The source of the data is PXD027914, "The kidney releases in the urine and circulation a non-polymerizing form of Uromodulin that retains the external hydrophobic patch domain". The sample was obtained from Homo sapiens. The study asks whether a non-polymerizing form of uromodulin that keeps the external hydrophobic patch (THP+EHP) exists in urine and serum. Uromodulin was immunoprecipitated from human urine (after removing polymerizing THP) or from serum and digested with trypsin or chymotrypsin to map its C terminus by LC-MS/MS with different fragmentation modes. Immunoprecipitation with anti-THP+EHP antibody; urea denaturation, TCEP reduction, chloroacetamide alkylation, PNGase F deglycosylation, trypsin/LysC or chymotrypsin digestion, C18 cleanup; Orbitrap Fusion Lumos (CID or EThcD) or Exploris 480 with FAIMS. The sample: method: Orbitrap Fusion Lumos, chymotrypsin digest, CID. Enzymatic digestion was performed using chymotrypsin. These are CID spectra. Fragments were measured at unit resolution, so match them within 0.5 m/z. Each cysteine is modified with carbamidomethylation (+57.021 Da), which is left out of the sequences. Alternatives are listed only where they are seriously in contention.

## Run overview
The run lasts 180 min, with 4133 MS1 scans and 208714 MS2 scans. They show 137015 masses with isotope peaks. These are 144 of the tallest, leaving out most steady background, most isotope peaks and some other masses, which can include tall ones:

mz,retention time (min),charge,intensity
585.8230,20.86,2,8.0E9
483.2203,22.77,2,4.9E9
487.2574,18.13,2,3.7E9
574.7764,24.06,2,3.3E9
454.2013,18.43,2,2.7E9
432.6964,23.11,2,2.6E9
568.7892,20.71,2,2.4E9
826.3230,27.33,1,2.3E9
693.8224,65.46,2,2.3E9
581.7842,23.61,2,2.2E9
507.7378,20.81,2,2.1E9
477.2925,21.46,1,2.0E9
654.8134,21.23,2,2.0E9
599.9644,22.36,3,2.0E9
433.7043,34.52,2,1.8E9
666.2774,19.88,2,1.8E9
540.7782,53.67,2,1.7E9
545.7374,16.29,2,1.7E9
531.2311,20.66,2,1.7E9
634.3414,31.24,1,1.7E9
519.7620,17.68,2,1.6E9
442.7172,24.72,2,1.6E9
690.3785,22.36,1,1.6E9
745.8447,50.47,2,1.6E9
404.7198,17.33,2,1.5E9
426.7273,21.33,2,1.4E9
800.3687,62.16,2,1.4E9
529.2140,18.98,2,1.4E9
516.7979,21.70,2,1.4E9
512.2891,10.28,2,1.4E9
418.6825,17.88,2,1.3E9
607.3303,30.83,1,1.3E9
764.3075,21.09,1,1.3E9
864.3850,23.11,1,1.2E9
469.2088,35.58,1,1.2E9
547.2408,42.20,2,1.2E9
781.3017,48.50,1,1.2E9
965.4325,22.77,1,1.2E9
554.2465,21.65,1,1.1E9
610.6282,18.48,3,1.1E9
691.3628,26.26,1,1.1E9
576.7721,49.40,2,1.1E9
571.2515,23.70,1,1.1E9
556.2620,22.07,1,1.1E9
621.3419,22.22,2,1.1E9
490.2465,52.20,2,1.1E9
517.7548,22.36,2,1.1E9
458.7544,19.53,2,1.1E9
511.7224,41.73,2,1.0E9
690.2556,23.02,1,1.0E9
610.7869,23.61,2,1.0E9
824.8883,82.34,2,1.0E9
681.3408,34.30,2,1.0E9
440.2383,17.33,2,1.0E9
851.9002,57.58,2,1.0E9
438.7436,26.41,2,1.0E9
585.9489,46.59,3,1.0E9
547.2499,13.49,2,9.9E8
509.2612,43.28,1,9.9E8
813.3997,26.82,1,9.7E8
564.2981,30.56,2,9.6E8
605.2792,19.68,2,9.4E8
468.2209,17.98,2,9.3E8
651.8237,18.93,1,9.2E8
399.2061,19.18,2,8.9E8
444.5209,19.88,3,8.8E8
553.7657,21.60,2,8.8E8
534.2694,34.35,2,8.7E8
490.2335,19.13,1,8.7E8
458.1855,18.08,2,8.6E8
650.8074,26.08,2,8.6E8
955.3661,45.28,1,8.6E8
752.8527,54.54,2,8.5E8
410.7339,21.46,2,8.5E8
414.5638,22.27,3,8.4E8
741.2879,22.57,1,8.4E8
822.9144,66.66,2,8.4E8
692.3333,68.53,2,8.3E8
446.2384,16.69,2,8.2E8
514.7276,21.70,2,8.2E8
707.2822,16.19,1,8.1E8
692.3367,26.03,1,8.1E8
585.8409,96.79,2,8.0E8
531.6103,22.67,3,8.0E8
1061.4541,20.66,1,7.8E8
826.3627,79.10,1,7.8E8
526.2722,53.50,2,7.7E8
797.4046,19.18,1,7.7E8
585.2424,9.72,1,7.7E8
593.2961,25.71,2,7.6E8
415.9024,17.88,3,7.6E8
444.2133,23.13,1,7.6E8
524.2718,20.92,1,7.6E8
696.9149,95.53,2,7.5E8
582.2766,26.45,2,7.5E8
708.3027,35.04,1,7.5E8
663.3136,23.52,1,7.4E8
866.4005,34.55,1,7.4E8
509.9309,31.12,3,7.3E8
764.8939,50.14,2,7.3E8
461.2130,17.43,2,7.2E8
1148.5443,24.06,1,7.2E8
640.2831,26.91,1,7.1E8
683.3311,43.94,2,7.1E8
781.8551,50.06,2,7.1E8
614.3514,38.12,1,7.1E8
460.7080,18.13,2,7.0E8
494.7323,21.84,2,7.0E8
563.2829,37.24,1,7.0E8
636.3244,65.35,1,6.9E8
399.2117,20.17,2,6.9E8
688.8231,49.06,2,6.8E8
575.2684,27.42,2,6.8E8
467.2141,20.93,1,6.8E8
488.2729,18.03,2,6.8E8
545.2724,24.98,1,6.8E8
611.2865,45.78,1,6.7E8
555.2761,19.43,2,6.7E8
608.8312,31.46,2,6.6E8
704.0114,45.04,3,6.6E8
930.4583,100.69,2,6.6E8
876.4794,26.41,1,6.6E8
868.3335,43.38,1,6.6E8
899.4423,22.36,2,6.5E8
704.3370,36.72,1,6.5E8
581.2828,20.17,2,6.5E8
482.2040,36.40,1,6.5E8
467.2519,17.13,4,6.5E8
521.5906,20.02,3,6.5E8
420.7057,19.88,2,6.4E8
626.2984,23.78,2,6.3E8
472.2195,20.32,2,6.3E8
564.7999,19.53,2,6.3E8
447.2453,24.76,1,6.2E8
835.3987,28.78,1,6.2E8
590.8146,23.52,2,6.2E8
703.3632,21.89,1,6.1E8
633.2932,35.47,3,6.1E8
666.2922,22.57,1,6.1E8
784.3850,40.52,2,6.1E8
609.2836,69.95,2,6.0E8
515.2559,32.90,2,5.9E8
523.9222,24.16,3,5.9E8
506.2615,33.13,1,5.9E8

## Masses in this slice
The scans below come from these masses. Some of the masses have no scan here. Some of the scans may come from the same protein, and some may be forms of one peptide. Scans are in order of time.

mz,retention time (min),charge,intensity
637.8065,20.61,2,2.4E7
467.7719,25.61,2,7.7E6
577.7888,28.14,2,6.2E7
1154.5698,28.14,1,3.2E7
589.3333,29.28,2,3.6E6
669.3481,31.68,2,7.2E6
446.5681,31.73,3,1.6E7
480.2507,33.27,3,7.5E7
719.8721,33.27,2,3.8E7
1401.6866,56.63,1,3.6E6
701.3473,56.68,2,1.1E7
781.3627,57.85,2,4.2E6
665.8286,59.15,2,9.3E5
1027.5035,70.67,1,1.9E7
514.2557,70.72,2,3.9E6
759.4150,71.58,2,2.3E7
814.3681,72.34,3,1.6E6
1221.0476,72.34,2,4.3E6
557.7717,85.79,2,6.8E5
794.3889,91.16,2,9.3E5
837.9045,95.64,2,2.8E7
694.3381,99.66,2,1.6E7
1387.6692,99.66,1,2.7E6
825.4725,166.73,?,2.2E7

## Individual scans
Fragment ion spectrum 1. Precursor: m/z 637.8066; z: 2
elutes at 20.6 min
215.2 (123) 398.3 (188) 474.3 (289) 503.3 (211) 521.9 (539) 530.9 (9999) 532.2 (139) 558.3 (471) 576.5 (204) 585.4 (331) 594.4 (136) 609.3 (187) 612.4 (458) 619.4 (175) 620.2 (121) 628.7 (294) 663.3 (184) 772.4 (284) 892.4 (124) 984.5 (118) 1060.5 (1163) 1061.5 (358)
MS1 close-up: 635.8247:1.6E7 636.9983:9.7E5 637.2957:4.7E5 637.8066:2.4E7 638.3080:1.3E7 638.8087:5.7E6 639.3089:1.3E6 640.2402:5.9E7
Possible identities:
#1 TLPATQCPDGKS | 0.99
Source protein: Immunoglobulin alpha-2 heavy chain (P0DOX2) (or a close relative)
Fragment ions: y10 2+ = 530.9; y10 = 1060.5; y10-H2O 2+ = 521.9; b6 = 612.4; y10 iso1 = 1061.5; b11 2+ = 585.4; precursor-H2O 2+ = 628.7; b7 = 772.4; y5 = 503.3; b6-H2O = 594.4; b2 = 215.2; b9 = 984.5

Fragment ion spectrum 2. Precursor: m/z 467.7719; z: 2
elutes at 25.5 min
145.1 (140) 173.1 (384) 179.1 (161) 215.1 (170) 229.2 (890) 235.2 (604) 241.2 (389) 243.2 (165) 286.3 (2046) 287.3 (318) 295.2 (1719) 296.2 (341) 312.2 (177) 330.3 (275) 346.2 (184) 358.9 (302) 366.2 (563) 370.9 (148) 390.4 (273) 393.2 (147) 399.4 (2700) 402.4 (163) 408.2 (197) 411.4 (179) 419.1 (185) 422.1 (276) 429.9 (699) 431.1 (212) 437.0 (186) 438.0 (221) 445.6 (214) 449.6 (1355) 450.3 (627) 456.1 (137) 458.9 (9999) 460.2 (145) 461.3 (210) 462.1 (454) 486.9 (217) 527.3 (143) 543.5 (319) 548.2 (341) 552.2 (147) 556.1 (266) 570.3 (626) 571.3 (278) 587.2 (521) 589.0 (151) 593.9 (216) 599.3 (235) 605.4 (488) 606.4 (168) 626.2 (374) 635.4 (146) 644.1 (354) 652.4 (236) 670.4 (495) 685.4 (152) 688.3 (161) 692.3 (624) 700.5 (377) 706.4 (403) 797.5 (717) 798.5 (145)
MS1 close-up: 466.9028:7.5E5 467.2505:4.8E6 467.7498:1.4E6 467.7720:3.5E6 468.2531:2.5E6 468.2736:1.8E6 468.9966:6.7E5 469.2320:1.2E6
Possible identities:
#1 HPELKTPL | 0.99
Source protein: Immunoglobulin alpha-2 heavy chain (P0DOX2) (or a close relative)
Fragment ions: precursor-H2O 2+ = 458.9; y7 2+ = 399.4; y5 2+ = 286.3; y2 = 229.2; y7 = 797.5; b2 = 235.2; b5 = 605.4; b6 = 706.4; y6 = 700.5; y3 = 330.3; b5 iso1 = 606.4; y7 iso1 = 798.5

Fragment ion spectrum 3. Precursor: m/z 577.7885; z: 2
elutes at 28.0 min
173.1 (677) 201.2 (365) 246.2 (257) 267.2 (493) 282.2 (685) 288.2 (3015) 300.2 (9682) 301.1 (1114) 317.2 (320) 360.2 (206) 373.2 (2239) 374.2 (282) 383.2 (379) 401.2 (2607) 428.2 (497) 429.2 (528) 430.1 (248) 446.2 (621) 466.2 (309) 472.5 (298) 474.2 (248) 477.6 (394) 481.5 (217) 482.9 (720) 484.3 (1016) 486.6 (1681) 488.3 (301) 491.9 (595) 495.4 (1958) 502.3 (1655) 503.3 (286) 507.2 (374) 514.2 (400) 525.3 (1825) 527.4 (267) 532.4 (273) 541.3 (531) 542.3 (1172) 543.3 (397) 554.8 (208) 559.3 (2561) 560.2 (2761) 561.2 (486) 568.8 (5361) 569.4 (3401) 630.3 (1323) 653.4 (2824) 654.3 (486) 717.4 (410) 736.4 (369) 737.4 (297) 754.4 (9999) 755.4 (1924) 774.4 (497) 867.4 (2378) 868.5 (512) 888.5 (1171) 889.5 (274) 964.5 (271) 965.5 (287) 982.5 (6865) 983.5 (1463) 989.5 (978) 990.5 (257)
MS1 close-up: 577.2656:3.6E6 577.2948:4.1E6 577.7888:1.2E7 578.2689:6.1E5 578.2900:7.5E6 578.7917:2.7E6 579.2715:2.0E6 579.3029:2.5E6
Possible identities:
#1 TAN[Deamidated]ITKSGNTF | 0.99
Source protein: Immunoglobulin alpha-2 heavy chain (P0DOX2) (or a close relative)
Fragment ions: y7 = 754.4; y9 = 982.5; precursor-H2O 2+ = 568.8; b3 = 288.2; y6 = 653.4; b4 = 401.2; y8 = 867.4; a4 = 373.2; b10 2+ = 495.4; y7 iso1 = 755.4; y5 = 525.3; b5 = 502.3; y9 iso1 = 983.5; b6 = 630.3; b9 = 888.5; b5-H2O = 484.3; b10 = 989.5; b2 = 173.1; y8 iso1 = 868.5; b8 = 774.4; y2 = 267.2; y6 iso1 = 654.3; b7 = 717.4; b4-H2O = 383.2; y5-H2O = 507.2; y7-H2O = 736.4; y9-NH3 = 965.5; b5 iso1 = 503.3; b9 iso1 = 889.5; y9-H2O = 964.5; y10 2+ = 527.4; b10 iso1 = 990.5; a5 = 474.2

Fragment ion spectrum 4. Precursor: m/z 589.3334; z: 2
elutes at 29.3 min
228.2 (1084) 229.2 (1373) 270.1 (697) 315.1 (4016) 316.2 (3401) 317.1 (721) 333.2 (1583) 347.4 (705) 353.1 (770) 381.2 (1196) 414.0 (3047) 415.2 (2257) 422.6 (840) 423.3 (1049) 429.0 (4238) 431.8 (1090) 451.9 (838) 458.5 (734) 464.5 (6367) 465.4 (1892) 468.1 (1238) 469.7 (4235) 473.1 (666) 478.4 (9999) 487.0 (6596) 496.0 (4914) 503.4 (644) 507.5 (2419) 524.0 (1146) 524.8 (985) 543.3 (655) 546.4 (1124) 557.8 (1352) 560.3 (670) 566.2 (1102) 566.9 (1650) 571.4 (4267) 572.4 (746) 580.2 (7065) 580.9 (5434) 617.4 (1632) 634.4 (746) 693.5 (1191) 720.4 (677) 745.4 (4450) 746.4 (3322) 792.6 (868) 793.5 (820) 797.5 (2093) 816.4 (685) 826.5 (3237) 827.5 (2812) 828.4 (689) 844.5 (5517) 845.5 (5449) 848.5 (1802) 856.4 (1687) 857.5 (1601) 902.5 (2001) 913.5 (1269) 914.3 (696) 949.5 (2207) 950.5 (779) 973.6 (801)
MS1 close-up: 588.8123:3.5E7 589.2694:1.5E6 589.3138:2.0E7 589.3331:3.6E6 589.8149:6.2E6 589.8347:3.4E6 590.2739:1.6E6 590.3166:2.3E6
Against scan 2, this peptide measures about 243.12 Da heavier. The peaks in common include scan 2's y2 and y7. Shifted by that mass: that scan's b2 to 478.4 (b5 here), b5 to 848.5 (b8 here), b6 to 949.5 (b9 here).
Possible identities:
#1 TAAHPELKTPL | 0.99
Source protein: Immunoglobulin alpha-2 heavy chain (P0DOX2) (or a close relative)
Fragment ions: b5 = 478.4; precursor-H2O 2+ = 580.2; y5 = 571.4; b9 = 949.5; y7 = 797.5; b8 = 848.5; y2 = 229.2; y8 2+ = 468.1; b4 = 381.2; b10 2+ = 524.0; b9 iso1 = 950.5; a4 = 353.1; y5 iso1 = 572.4; y4 = 458.5; b7 = 720.4; y9 2+ = 503.4

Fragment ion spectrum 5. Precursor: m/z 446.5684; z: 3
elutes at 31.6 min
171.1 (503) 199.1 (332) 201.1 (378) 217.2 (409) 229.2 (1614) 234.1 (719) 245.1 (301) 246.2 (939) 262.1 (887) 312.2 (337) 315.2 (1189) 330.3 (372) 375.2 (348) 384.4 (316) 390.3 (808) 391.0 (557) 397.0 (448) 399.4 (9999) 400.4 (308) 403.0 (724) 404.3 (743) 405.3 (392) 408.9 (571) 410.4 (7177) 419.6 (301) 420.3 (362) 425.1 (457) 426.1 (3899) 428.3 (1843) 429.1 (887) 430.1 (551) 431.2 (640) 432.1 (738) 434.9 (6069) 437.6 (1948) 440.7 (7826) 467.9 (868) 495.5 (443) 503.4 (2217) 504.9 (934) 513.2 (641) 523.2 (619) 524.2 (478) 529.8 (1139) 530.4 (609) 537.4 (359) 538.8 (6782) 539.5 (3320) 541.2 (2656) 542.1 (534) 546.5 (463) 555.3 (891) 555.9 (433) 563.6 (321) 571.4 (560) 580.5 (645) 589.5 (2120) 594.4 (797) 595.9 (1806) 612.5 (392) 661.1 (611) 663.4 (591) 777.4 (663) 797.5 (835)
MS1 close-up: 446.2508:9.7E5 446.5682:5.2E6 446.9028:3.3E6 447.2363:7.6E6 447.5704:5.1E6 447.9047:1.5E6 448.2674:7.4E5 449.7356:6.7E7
Relative to scan 4, this peptide measures about 160.03 Da heavier. Recurring here: that scan's y2, y5, y7, y8 2+ and y9 2+. Shifted by that mass: that scan's b4 to 541.2 (b5 here).
Possible identities:
#1 CTAAHPELKTPL | 0.99
Source protein: Immunoglobulin alpha-2 heavy chain (P0DOX2) (or a close relative)
Fragment ions: y7 2+ = 399.4; y10 2+ = 538.8; b5 = 541.2; y9 2+ = 503.4; y11 2+ = 589.5; y2 = 229.2; b3-H2O = 315.2; b9 2+ = 504.9; b10 2+ = 555.3; b2 = 262.1; y8 2+ = 467.9; y7 = 797.5; y7-H2O 2+ = 390.3; b4 = 404.3; a2 = 234.1; b5-H2O = 523.2; y5 = 571.4; b5 iso1 = 542.1; y3 = 330.3; b7 2+ = 384.4

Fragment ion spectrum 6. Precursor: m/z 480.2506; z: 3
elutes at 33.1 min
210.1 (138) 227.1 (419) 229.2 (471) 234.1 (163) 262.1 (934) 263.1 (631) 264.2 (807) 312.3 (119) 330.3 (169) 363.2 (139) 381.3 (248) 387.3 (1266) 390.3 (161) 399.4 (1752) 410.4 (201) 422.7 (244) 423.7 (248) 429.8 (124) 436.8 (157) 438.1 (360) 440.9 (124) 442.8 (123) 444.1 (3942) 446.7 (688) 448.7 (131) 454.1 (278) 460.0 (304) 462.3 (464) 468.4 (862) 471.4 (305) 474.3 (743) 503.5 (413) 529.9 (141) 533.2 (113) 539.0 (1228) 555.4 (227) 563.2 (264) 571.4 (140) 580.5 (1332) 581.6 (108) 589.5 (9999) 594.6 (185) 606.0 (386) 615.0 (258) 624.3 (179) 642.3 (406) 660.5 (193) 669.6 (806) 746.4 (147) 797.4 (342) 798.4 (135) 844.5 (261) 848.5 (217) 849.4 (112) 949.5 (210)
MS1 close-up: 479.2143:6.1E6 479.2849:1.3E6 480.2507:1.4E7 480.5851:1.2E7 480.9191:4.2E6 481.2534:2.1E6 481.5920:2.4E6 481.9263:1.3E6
Compared with scan 5, this peptide measures about 101.05 Da heavier. Recurring here: that scan's y2, y7, y7 2+, y9 2+, y10 2+ and y11 2+. Moved by the same mass, divided by the ion's charge: scan 5's b5 to 642.3 (b6 here), b9 2+ to 555.4 (b10 2+ here), b10 2+ to 606.0 (b11 2+ here).
Possible identities:
#1 TCTAAHPELKTPL | 0.99
Source protein: Immunoglobulin alpha-2 heavy chain (P0DOX2) (or a close relative)
Fragment ions: y11 2+ = 589.5; y7 2+ = 399.4; y11-H2O 2+ = 580.5; y11-H2O 3+ = 387.3; y10 2+ = 539.0; b2 = 262.1; y12 2+ = 669.6; y2 = 229.2; y9 2+ = 503.5; b6 = 642.3; b11 2+ = 606.0; y7 = 797.4; b10 2+ = 555.4; y7 iso1 = 798.4

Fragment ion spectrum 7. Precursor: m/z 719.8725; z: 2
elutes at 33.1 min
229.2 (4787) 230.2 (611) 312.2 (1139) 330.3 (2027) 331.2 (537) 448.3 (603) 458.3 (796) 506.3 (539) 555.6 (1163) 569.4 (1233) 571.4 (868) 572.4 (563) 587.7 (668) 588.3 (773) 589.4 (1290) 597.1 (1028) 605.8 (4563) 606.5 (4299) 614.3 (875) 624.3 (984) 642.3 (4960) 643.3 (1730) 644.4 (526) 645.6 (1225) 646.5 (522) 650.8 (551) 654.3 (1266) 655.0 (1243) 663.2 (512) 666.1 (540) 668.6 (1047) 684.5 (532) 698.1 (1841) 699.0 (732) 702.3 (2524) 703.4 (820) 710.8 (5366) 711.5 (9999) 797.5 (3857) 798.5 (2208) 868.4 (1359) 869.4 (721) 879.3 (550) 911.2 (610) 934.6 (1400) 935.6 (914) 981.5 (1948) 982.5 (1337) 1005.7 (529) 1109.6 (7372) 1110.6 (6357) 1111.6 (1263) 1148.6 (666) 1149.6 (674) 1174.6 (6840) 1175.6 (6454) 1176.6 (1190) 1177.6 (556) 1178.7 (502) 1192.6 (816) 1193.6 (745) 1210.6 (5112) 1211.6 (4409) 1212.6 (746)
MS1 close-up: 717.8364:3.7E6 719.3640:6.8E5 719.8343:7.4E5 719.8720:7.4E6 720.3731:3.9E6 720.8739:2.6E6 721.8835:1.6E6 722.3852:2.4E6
Same neutral mass as scan 6, at another charge and at about the same time. Recurring here: scan 6's b6, b10 2+, b11 2+, y2, y7 and y11 2+.
Possible identities:
#1 TCTAAHPELKTPL | 0.99
Source protein: Immunoglobulin alpha-2 heavy chain (P0DOX2) (or a close relative)
Fragment ions: b10 = 1109.6; b10 iso1 = 1110.6; precursor-H2O 2+ = 710.8; b11 = 1210.6; b6 = 642.3; y2 = 229.2; b11 2+ = 605.8; b11 iso1 = 1211.6; y7 = 797.5; y7 iso1 = 798.5; y3 = 330.3; b9 = 981.5; b6 iso1 = 643.3; y8 = 934.6; b8 = 868.4; b9 iso1 = 982.5; y11 2+ = 589.4; b12 2+ = 654.3; b10 2+ = 555.6; y3-H2O = 312.2; b6-H2O = 624.3; y8 iso1 = 935.6; a6 = 614.3; y5 = 571.4; b11-H2O = 1192.6; y4 = 458.3; b8 iso1 = 869.4; y9 = 1005.7

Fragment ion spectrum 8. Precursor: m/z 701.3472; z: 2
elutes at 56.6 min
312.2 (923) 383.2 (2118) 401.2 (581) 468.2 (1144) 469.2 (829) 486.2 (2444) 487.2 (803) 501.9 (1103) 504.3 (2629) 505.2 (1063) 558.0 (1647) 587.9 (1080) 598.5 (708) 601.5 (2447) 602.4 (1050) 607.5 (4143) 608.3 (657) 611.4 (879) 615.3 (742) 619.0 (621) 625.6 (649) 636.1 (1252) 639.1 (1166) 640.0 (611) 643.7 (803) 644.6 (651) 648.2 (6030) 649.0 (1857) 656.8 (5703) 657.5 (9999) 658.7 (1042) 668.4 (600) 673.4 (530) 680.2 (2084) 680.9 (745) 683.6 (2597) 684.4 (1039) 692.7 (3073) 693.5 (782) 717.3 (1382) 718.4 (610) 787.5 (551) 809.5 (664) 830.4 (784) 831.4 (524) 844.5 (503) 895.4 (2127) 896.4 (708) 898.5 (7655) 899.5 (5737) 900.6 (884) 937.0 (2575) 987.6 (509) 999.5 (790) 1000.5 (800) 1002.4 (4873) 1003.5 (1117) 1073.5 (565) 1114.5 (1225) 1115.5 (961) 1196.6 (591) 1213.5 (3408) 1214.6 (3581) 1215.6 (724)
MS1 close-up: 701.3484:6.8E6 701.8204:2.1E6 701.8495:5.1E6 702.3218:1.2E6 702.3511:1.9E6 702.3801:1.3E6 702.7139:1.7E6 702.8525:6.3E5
Possible identities:
#1 SLDSTPQDGNVVVA | 0.99
Source protein: Immunoglobulin alpha-2 heavy chain (P0DOX2) (or a close relative)
Fragment ions: y9 = 898.5; b12 = 1213.5; precursor-H2O 2+ = 692.7; b5 = 504.3; b5-H2O = 486.2; b11 = 1114.5; b5 iso1 = 505.2; b11 iso1 = 1115.5; b5-H2O iso1 = 487.2; y10 = 999.5; b12-NH3 = 1196.6; y7 = 673.4; b8 = 844.5

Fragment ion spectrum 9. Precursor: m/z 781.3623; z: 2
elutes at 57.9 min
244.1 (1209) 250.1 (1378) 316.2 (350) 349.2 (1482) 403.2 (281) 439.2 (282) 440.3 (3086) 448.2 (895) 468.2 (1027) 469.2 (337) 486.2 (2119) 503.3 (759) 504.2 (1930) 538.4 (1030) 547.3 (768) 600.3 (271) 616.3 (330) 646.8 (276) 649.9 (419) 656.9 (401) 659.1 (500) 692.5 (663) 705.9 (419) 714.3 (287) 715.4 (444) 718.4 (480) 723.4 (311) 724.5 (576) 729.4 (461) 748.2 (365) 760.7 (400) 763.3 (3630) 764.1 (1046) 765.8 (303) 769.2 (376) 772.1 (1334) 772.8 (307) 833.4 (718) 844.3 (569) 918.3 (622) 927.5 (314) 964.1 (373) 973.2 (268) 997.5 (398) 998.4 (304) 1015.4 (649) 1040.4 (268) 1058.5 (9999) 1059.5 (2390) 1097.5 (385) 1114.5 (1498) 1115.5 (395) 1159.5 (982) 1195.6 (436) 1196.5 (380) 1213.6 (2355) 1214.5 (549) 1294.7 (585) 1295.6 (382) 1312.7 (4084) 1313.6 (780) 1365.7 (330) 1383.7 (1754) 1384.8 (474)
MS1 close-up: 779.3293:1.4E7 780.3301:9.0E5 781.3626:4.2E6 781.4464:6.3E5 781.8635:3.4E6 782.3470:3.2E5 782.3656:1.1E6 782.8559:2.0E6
Against scan 8, this peptide measures about 160.03 Da heavier. Shared peaks include scan 8's b5, b8, b11 and b12. Shifted by that mass: scan 8's y7 to 833.4 (y8 here), y9 to 1058.5 (y10 here), y10 to 1159.5 (y11 here).
Possible identities:
#1 SLDSTPQDGNVVVAC | 0.99
Source protein: Immunoglobulin alpha-2 heavy chain (P0DOX2) (or a close relative)
Fragment ions: y10 = 1058.5; b13 = 1312.7; y10 iso1 = 1059.5; b12 = 1213.6; b5-H2O = 486.2; b5 = 504.2; b14 = 1383.7; b11 = 1114.5; y3 = 349.2; y2 = 250.1; precursor-H2O 2+ = 772.1; y11 = 1159.5; y4 = 448.2; b13 iso1 = 1313.6; y5 = 547.3; y8 = 833.4; b10 = 1015.4; b13-H2O = 1294.7; b8 = 844.3; b12 iso1 = 1214.5; y7 = 718.4; b14 iso1 = 1384.8; b7 = 729.4; b12-H2O = 1195.6; b10-H2O = 997.5; b11 iso1 = 1115.5; b11-NH3 = 1097.5; b3 = 316.2; b14-H2O = 1365.7; b4 = 403.2; y10-H2O = 1040.4

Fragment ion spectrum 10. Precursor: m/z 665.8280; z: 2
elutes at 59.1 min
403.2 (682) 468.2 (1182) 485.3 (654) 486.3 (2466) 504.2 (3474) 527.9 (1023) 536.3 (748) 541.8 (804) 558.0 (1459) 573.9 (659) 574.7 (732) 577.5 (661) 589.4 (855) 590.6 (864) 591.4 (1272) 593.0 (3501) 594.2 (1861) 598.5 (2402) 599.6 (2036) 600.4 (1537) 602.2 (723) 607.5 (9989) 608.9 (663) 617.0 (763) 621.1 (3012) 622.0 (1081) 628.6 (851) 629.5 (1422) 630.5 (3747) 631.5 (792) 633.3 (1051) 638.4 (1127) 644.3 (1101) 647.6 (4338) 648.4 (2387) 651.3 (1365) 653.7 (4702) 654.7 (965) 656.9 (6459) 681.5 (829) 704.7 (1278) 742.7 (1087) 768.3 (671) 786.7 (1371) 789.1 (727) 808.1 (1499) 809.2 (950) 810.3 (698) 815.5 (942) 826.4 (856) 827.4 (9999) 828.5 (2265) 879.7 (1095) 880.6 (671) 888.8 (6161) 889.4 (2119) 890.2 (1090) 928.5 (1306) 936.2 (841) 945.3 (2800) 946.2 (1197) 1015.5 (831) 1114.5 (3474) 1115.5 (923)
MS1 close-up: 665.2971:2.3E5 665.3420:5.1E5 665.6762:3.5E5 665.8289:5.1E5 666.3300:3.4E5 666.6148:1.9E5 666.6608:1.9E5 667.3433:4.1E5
Compared with scan 8, this peptide measures about 71.04 Da lighter. Recurring here: that scan's b5 and b11. Moved by the same mass: scan 8's y7 to 602.2 (y6 here), y9 to 827.4 (y8 here), y10 to 928.5 (y9 here).
Possible identities:
#1 SLDSTPQDGNVVV | 0.85
#2 KSPEQQETVLDG | 0.05
Source protein: Immunoglobulin alpha-2 heavy chain (P0DOX2) (or a close relative)
Fragment ions (top candidate): y8 = 827.4; precursor-H2O 2+ = 656.9; b5 = 504.2; b11 = 1114.5; b5-H2O = 486.3; y8 iso1 = 828.5; y9 = 928.5; b11 iso1 = 1115.5; b8-H2O = 826.4; b10 or y10 = 1015.5; y6 = 602.2; b4 = 403.2

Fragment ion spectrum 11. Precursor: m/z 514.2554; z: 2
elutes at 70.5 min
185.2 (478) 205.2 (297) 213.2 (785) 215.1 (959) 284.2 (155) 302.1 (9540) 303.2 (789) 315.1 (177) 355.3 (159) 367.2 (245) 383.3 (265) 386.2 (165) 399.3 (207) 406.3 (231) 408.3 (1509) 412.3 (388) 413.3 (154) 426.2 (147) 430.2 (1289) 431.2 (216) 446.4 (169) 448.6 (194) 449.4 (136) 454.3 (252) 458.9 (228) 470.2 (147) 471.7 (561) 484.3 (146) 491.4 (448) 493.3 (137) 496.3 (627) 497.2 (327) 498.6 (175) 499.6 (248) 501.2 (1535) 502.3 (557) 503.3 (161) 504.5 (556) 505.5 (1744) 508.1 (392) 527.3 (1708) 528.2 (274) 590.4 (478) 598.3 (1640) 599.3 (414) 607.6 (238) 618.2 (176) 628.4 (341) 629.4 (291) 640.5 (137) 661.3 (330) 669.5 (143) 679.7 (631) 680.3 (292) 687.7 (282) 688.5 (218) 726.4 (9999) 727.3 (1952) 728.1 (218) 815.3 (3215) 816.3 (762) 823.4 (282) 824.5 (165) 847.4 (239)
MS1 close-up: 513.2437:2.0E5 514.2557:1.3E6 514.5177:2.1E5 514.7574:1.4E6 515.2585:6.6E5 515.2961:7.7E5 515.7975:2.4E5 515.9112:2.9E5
Possible identities:
#1 VLPGCAQPW | 0.99
Source protein: Immunoglobulin alpha-2 heavy chain (P0DOX2) (or a close relative)
Fragment ions: b7 = 726.4; y2 = 302.1; y7 = 815.3; b7 iso1 = 727.3; precursor-H2O 2+ = 505.5; b5 = 527.3; b6 = 598.3; y4 = 501.2; y3 = 430.2; b2 = 213.2; y7 iso1 = 816.3; y4 iso1 = 502.3; a2 = 185.2; b6 iso1 = 599.3; y5 = 661.3; y1 = 205.2; b8 = 823.4; b5 iso1 = 528.2; b4 = 367.2; y3 iso1 = 431.2; b8 iso1 = 824.5

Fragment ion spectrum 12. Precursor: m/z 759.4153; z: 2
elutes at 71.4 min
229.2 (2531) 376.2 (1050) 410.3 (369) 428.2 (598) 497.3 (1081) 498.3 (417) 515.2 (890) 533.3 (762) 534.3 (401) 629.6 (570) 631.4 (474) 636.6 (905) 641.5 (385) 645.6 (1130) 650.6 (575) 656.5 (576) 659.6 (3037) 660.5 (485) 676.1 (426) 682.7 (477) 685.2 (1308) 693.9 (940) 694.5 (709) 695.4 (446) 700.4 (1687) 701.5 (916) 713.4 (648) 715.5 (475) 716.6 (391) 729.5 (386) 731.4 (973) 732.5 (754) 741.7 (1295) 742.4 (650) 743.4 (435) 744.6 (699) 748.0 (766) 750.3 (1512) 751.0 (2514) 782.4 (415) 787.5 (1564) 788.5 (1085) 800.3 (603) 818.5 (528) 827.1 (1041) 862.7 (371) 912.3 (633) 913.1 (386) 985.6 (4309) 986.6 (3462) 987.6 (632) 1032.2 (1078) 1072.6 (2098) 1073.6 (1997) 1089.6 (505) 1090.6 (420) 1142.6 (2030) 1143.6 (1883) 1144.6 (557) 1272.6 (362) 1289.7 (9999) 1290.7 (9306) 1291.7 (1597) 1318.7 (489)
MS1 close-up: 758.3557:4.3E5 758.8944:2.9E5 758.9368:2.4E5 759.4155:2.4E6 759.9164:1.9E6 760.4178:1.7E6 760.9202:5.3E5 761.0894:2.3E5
Possible identities:
#1 TVSSASPTSPKVFPL | 0.99
Source protein: Immunoglobulin alpha-2 heavy chain (P0DOX2)
Fragment ions: b13 = 1289.7; b13 iso1 = 1290.7; y9 = 985.6; y9 iso1 = 986.6; y13 2+ = 659.6; y2 = 229.2; y10 = 1072.6; b12 = 1142.6; y11 = 1143.6; y6 = 700.4; y7 = 787.5; precursor-H2O 2+ = 750.3; b13 2+ = 645.6; y3 = 376.2; b8 = 731.4; b14 2+ = 693.9; y6 iso1 = 701.5; b6-H2O = 515.2; b6 = 533.3; b8-H2O = 713.4; b9-H2O = 800.3; b5-H2O = 428.2; y11 iso1 = 1144.6; b9 = 818.5; b13-NH3 = 1272.6

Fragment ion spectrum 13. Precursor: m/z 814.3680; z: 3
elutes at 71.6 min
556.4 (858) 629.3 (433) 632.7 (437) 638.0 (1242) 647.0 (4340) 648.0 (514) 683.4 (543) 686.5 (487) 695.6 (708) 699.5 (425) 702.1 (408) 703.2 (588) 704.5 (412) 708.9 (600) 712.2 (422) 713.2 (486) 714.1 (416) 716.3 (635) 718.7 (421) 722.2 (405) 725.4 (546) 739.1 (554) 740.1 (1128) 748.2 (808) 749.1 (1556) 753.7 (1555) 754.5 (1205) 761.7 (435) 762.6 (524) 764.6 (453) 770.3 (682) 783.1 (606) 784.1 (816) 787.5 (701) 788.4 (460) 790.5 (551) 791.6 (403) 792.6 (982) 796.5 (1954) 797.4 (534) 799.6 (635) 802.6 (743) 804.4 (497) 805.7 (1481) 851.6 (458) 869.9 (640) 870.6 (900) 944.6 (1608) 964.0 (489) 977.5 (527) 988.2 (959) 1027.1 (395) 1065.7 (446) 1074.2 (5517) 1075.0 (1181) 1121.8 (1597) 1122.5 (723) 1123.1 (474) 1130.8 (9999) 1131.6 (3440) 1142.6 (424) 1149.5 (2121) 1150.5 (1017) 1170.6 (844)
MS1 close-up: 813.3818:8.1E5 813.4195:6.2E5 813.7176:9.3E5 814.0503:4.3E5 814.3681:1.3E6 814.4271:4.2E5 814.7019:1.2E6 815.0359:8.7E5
Possible identities:
#1 SESGQN[Deamidated]VTARNFPPSQDASGDLY | 0.70
#2 SESGQ[Deamidated]NVTARNFPPSQDASGDLY | 0.20
#3 SESGQNVTARN[Deamidated]FPPSQDASGDLY | 0.05
Source protein: Immunoglobulin alpha-2 heavy chain (P0DOX2) (or a close relative)
Fragment ions (top candidate): b22 2+ = 1130.8; b21 2+ = 1074.2; b12 2+ = 647.0; y11 = 1149.5; b18 2+ = 944.6; b22-H2O 2+ = 1121.8; b12-H2O 2+ = 638.0; y7 = 740.1; y11 iso1 = 1150.5; b19 2+ = 988.2; y14 2+ = 784.1; y16 2+ = 869.9; b7 = 703.2; b8 = 804.4

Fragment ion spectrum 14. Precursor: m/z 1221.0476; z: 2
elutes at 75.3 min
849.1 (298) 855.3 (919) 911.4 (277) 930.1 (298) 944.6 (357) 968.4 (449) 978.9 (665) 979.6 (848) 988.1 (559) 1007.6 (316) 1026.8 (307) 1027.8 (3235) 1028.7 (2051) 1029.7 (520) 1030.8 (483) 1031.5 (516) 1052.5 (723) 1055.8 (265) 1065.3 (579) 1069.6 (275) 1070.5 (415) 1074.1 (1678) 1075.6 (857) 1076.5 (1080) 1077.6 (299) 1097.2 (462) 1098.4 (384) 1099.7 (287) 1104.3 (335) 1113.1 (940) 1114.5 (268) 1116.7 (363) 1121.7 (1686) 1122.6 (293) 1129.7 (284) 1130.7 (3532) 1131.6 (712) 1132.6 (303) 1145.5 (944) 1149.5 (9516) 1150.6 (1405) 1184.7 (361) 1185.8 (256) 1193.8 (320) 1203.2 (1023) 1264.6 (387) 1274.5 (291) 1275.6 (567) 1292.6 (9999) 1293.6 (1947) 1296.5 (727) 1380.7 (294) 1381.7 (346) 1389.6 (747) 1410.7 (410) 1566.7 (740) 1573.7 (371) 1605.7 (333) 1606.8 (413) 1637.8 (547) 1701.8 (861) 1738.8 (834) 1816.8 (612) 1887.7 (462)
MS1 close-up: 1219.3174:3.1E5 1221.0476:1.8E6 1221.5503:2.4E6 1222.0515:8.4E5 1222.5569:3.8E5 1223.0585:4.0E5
Possible identities:
#1 SESGQN[Deamidated]VTARNFPPSQDASGDLY | 0.80
#2 SESGQ[Deamidated]NVTARNFPPSQDASGDLY | 0.15
Source protein: Immunoglobulin alpha-2 heavy chain (P0DOX2) (or a close relative)
Fragment ions (top candidate): b12 = 1292.6; y11 = 1149.5; b22 2+ = 1130.7; b12 iso1 = 1293.6; b22-H2O 2+ = 1121.7; b21 2+ = 1074.1; y11 iso1 = 1150.6; b11 = 1145.5; y21 2+ = 1113.1; b16 = 1701.8; y16 = 1738.8; b13 = 1389.6; y14 = 1566.7; y12 = 1296.5; y10 = 1052.5; b17 = 1816.8; b12-NH3 = 1275.6; y15 = 1637.8; b10 = 1031.5; b18 = 1887.7; y13 = 1410.7; a12 = 1264.6; b15 = 1573.7; y20 2+ = 1069.6

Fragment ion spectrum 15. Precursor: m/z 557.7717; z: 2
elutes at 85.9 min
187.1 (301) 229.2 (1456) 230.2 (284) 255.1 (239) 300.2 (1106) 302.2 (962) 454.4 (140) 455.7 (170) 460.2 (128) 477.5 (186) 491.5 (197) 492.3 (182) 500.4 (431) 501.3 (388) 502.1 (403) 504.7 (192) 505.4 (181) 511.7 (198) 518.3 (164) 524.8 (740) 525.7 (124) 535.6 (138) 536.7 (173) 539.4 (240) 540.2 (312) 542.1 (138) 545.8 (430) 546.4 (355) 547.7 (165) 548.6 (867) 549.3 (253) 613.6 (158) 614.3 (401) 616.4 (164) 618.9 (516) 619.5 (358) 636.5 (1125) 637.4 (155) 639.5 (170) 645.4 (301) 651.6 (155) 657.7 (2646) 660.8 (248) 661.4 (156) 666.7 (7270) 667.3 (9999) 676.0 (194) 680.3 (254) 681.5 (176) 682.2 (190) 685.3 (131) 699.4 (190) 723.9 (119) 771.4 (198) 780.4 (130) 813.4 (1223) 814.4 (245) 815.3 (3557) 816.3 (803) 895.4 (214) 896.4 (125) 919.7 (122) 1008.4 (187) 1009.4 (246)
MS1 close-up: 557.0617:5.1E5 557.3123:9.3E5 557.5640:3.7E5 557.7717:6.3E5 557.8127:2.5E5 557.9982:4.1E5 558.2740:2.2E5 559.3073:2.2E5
Relative to scan 11, the neutral mass is about 87.03 Da heavier. Recurring here: that scan's y2, y4 and y7. Moved by the same mass: scan 11's b2 to 300.2 (b3 here), b5 to 614.3 (b6 here), b7 to 813.4 (b8 here).
Possible identities:
#1 SVLPGCAQPW | 0.99
Source protein: Immunoglobulin alpha-2 heavy chain (P0DOX2) (or a close relative)
Fragment ions: b7-H2O = 667.3; y7 = 815.3; b8 = 813.4; b3 = 300.2; y2 = 302.2; precursor-H2O 2+ = 548.6; y7 iso1 = 816.3; b6 = 614.3; y4 = 501.3; b8 iso1 = 814.4

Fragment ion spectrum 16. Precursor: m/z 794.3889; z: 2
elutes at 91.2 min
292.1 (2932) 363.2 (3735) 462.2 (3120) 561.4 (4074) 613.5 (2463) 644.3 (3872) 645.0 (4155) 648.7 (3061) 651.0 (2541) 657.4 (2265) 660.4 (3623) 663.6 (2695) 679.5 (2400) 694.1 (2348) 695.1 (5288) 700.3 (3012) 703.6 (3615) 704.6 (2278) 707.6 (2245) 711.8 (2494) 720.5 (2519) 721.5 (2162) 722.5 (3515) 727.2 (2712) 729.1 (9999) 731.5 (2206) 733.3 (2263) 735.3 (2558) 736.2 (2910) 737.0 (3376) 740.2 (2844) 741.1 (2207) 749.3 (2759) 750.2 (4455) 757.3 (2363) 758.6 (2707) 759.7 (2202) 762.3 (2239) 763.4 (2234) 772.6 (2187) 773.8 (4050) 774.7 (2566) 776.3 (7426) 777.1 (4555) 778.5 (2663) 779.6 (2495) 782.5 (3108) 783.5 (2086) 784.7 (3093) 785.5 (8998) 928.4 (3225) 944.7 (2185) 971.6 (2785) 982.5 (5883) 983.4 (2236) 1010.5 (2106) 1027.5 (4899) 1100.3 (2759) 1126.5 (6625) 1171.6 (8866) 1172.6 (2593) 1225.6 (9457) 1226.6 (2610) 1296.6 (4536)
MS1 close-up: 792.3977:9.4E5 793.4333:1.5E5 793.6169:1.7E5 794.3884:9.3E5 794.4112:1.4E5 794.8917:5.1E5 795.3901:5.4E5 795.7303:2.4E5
Possible identities:
#1 LDSTPQDGNVVVACL | 0.99
Source protein: Immunoglobulin alpha-2 heavy chain (P0DOX2) (or a close relative)
Fragment ions: b12 = 1225.6; precursor-H2O 2+ = 785.5; y11 = 1171.6; b11 = 1126.5; b10 = 1027.5; b13 = 1296.6; y5 = 561.4; y3 = 363.2; y6 = 660.4; b9 = 928.4; y4 = 462.2; y2 = 292.1; b12 iso1 = 1226.6; y11 iso1 = 1172.6; b7 = 757.3

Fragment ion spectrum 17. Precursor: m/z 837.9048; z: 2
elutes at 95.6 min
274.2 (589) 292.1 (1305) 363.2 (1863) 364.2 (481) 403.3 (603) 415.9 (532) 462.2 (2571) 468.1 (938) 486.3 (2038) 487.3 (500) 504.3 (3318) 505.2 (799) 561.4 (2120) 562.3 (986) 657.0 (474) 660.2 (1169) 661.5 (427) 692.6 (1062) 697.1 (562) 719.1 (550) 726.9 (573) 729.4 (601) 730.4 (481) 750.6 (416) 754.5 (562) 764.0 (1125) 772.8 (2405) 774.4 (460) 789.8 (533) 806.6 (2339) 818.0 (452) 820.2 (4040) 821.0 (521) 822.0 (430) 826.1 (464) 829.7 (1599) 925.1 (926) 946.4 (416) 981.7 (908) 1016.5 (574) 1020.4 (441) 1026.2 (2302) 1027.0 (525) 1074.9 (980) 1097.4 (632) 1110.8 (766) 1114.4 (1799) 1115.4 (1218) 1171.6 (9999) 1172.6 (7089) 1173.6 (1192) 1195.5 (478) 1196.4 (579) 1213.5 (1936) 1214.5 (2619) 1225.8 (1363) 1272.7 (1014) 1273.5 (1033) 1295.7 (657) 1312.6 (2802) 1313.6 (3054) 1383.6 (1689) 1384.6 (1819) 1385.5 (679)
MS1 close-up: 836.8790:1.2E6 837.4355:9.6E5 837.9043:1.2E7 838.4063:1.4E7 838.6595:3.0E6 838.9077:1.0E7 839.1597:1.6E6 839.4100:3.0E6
Compared with scan 16, the neutral mass is about 87.03 Da heavier. Shared peaks include scan 16's y2, y3, y4, y5 and y11. Moved by the same mass: that scan's b10 to 1114.4 (b11 here), b11 to 1213.5 (b12 here), b12 to 1312.6 (b13 here), b13 to 1383.6 (b14 here).
Possible identities:
#1 SLDSTPQDGNVVVACL | 0.99
Source protein: Immunoglobulin alpha-2 heavy chain (P0DOX2) (or a close relative)
Fragment ions: y11 = 1171.6; y11 iso1 = 1172.6; b5 = 504.3; b13 = 1312.6; y4 = 462.2; y5 = 561.4; b5-H2O = 486.3; b12 = 1213.5; y3 = 363.2; b14 iso1 = 1384.6; b11 = 1114.4; b14 = 1383.6; precursor-NH3 2+ = 829.7; y2 = 292.1; b11 iso1 = 1115.4; y12 = 1272.7; y5 iso1 = 562.3; b5 iso1 = 505.2; b13-NH3 = 1295.7; b11-NH3 = 1097.4; b4 = 403.3; b7 = 729.4; y2-H2O = 274.2; b5-H2O iso1 = 487.3; y3 iso1 = 364.2; b12-H2O = 1195.5; y7 = 774.4; y9 = 946.4

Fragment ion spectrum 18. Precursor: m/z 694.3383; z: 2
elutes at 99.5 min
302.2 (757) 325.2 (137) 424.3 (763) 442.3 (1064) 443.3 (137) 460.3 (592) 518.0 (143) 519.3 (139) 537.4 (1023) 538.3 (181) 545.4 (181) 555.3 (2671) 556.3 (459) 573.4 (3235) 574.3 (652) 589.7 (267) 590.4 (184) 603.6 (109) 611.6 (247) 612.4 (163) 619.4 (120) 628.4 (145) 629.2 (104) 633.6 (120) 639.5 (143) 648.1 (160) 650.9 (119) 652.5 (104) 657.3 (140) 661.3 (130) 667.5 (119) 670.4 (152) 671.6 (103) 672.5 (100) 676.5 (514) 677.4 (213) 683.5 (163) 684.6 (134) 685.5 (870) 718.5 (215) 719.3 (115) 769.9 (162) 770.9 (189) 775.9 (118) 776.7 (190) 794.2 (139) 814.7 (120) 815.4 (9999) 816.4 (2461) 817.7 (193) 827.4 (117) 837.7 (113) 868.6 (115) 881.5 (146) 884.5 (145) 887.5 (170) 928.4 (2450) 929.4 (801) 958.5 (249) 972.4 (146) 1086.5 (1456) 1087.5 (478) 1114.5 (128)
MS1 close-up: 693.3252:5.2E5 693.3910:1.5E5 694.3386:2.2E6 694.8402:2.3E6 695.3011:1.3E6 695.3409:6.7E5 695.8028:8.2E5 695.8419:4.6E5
Relative to scan 15, the neutral mass is about 273.13 Da heavier. Shared peaks include that scan's y2 and y7. Moved by the same mass: scan 15's b3 to 573.4 (b6 here), b8 to 1086.5 (b11 here).
Possible identities:
#1 SVSSVLPGCAQPW | 0.99
Source protein: Immunoglobulin alpha-2 heavy chain (P0DOX2) (or a close relative)
Fragment ions: y7 = 815.4; b6 = 573.4; b6-H2O = 555.3; y7 iso1 = 816.4; y8 = 928.4; b11 = 1086.5; b5-H2O = 442.3; precursor-H2O 2+ = 685.5; y8 iso1 = 929.4; y2 = 302.2; b6 iso1 = 574.3; b5 = 460.3; b11 iso1 = 1087.5; b6-H2O iso1 = 556.3; b10 = 958.5; y6 = 718.5; b5-H2O iso1 = 443.3; y6 iso1 = 719.3

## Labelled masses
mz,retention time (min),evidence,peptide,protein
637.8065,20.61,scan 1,TLPATQCPDGKS,Immunoglobulin alpha-2 heavy chain (P0DOX2) (or a close relative)
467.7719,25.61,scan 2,HPELKTPL,Immunoglobulin alpha-2 heavy chain (P0DOX2) (or a close relative)
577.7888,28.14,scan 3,TAN[Deamidated]ITKSGNTF,Immunoglobulin alpha-2 heavy chain (P0DOX2) (or a close relative)
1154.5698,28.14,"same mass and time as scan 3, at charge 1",TAN[Deamidated]ITKSGNTF,Immunoglobulin alpha-2 heavy chain (P0DOX2) (or a close relative)
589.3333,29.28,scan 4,TAAHPELKTPL,Immunoglobulin alpha-2 heavy chain (P0DOX2) (or a close relative)
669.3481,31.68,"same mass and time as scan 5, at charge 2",CTAAHPELKTPL,Immunoglobulin alpha-2 heavy chain (P0DOX2) (or a close relative)
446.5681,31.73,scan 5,CTAAHPELKTPL,Immunoglobulin alpha-2 heavy chain (P0DOX2) (or a close relative)
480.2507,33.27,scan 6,TCTAAHPELKTPL,Immunoglobulin alpha-2 heavy chain (P0DOX2) (or a close relative)
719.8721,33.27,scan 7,TCTAAHPELKTPL,Immunoglobulin alpha-2 heavy chain (P0DOX2) (or a close relative)
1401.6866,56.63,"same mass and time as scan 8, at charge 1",SLDSTPQDGNVVVA,Immunoglobulin alpha-2 heavy chain (P0DOX2) (or a close relative)
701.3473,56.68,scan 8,SLDSTPQDGNVVVA,Immunoglobulin alpha-2 heavy chain (P0DOX2) (or a close relative)
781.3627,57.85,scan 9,SLDSTPQDGNVVVAC,Immunoglobulin alpha-2 heavy chain (P0DOX2) (or a close relative)
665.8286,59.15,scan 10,SLDSTPQDGNVVV,Immunoglobulin alpha-2 heavy chain (P0DOX2) (or a close relative)
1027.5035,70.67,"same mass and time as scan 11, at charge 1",VLPGCAQPW,Immunoglobulin alpha-2 heavy chain (P0DOX2) (or a close relative)
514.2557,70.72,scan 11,VLPGCAQPW,Immunoglobulin alpha-2 heavy chain (P0DOX2) (or a close relative)
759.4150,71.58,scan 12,TVSSASPTSPKVFPL,Immunoglobulin alpha-2 heavy chain (P0DOX2)
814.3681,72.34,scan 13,SESGQN[Deamidated]VTARNFPPSQDASGDLY (site uncertain),Immunoglobulin alpha-2 heavy chain (P0DOX2) (or a close relative)
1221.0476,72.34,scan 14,SESGQN[Deamidated]VTARNFPPSQDASGDLY (site uncertain),Immunoglobulin alpha-2 heavy chain (P0DOX2) (or a close relative)
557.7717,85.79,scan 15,SVLPGCAQPW,Immunoglobulin alpha-2 heavy chain (P0DOX2) (or a close relative)
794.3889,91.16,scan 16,LDSTPQDGNVVVACL,Immunoglobulin alpha-2 heavy chain (P0DOX2) (or a close relative)
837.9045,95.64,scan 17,SLDSTPQDGNVVVACL,Immunoglobulin alpha-2 heavy chain (P0DOX2) (or a close relative)
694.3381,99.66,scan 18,SVSSVLPGCAQPW,Immunoglobulin alpha-2 heavy chain (P0DOX2) (or a close relative)
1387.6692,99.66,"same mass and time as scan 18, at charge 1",SVSSVLPGCAQPW,Immunoglobulin alpha-2 heavy chain (P0DOX2) (or a close relative)
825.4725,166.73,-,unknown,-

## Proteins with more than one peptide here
- Scans 1, 2, 3, 4, 5, 6, 7, 8, 9, 10, 11, 12, 13, 14, 15, 16, 17 and 18: 16 peptides of Immunoglobulin alpha-2 heavy chain (P0DOX2). These scans cover residues 112-142, 157-179, 186-197, 286-298 and 305-328 of its 455 residues. 15 of the peptides could also come from a close relative.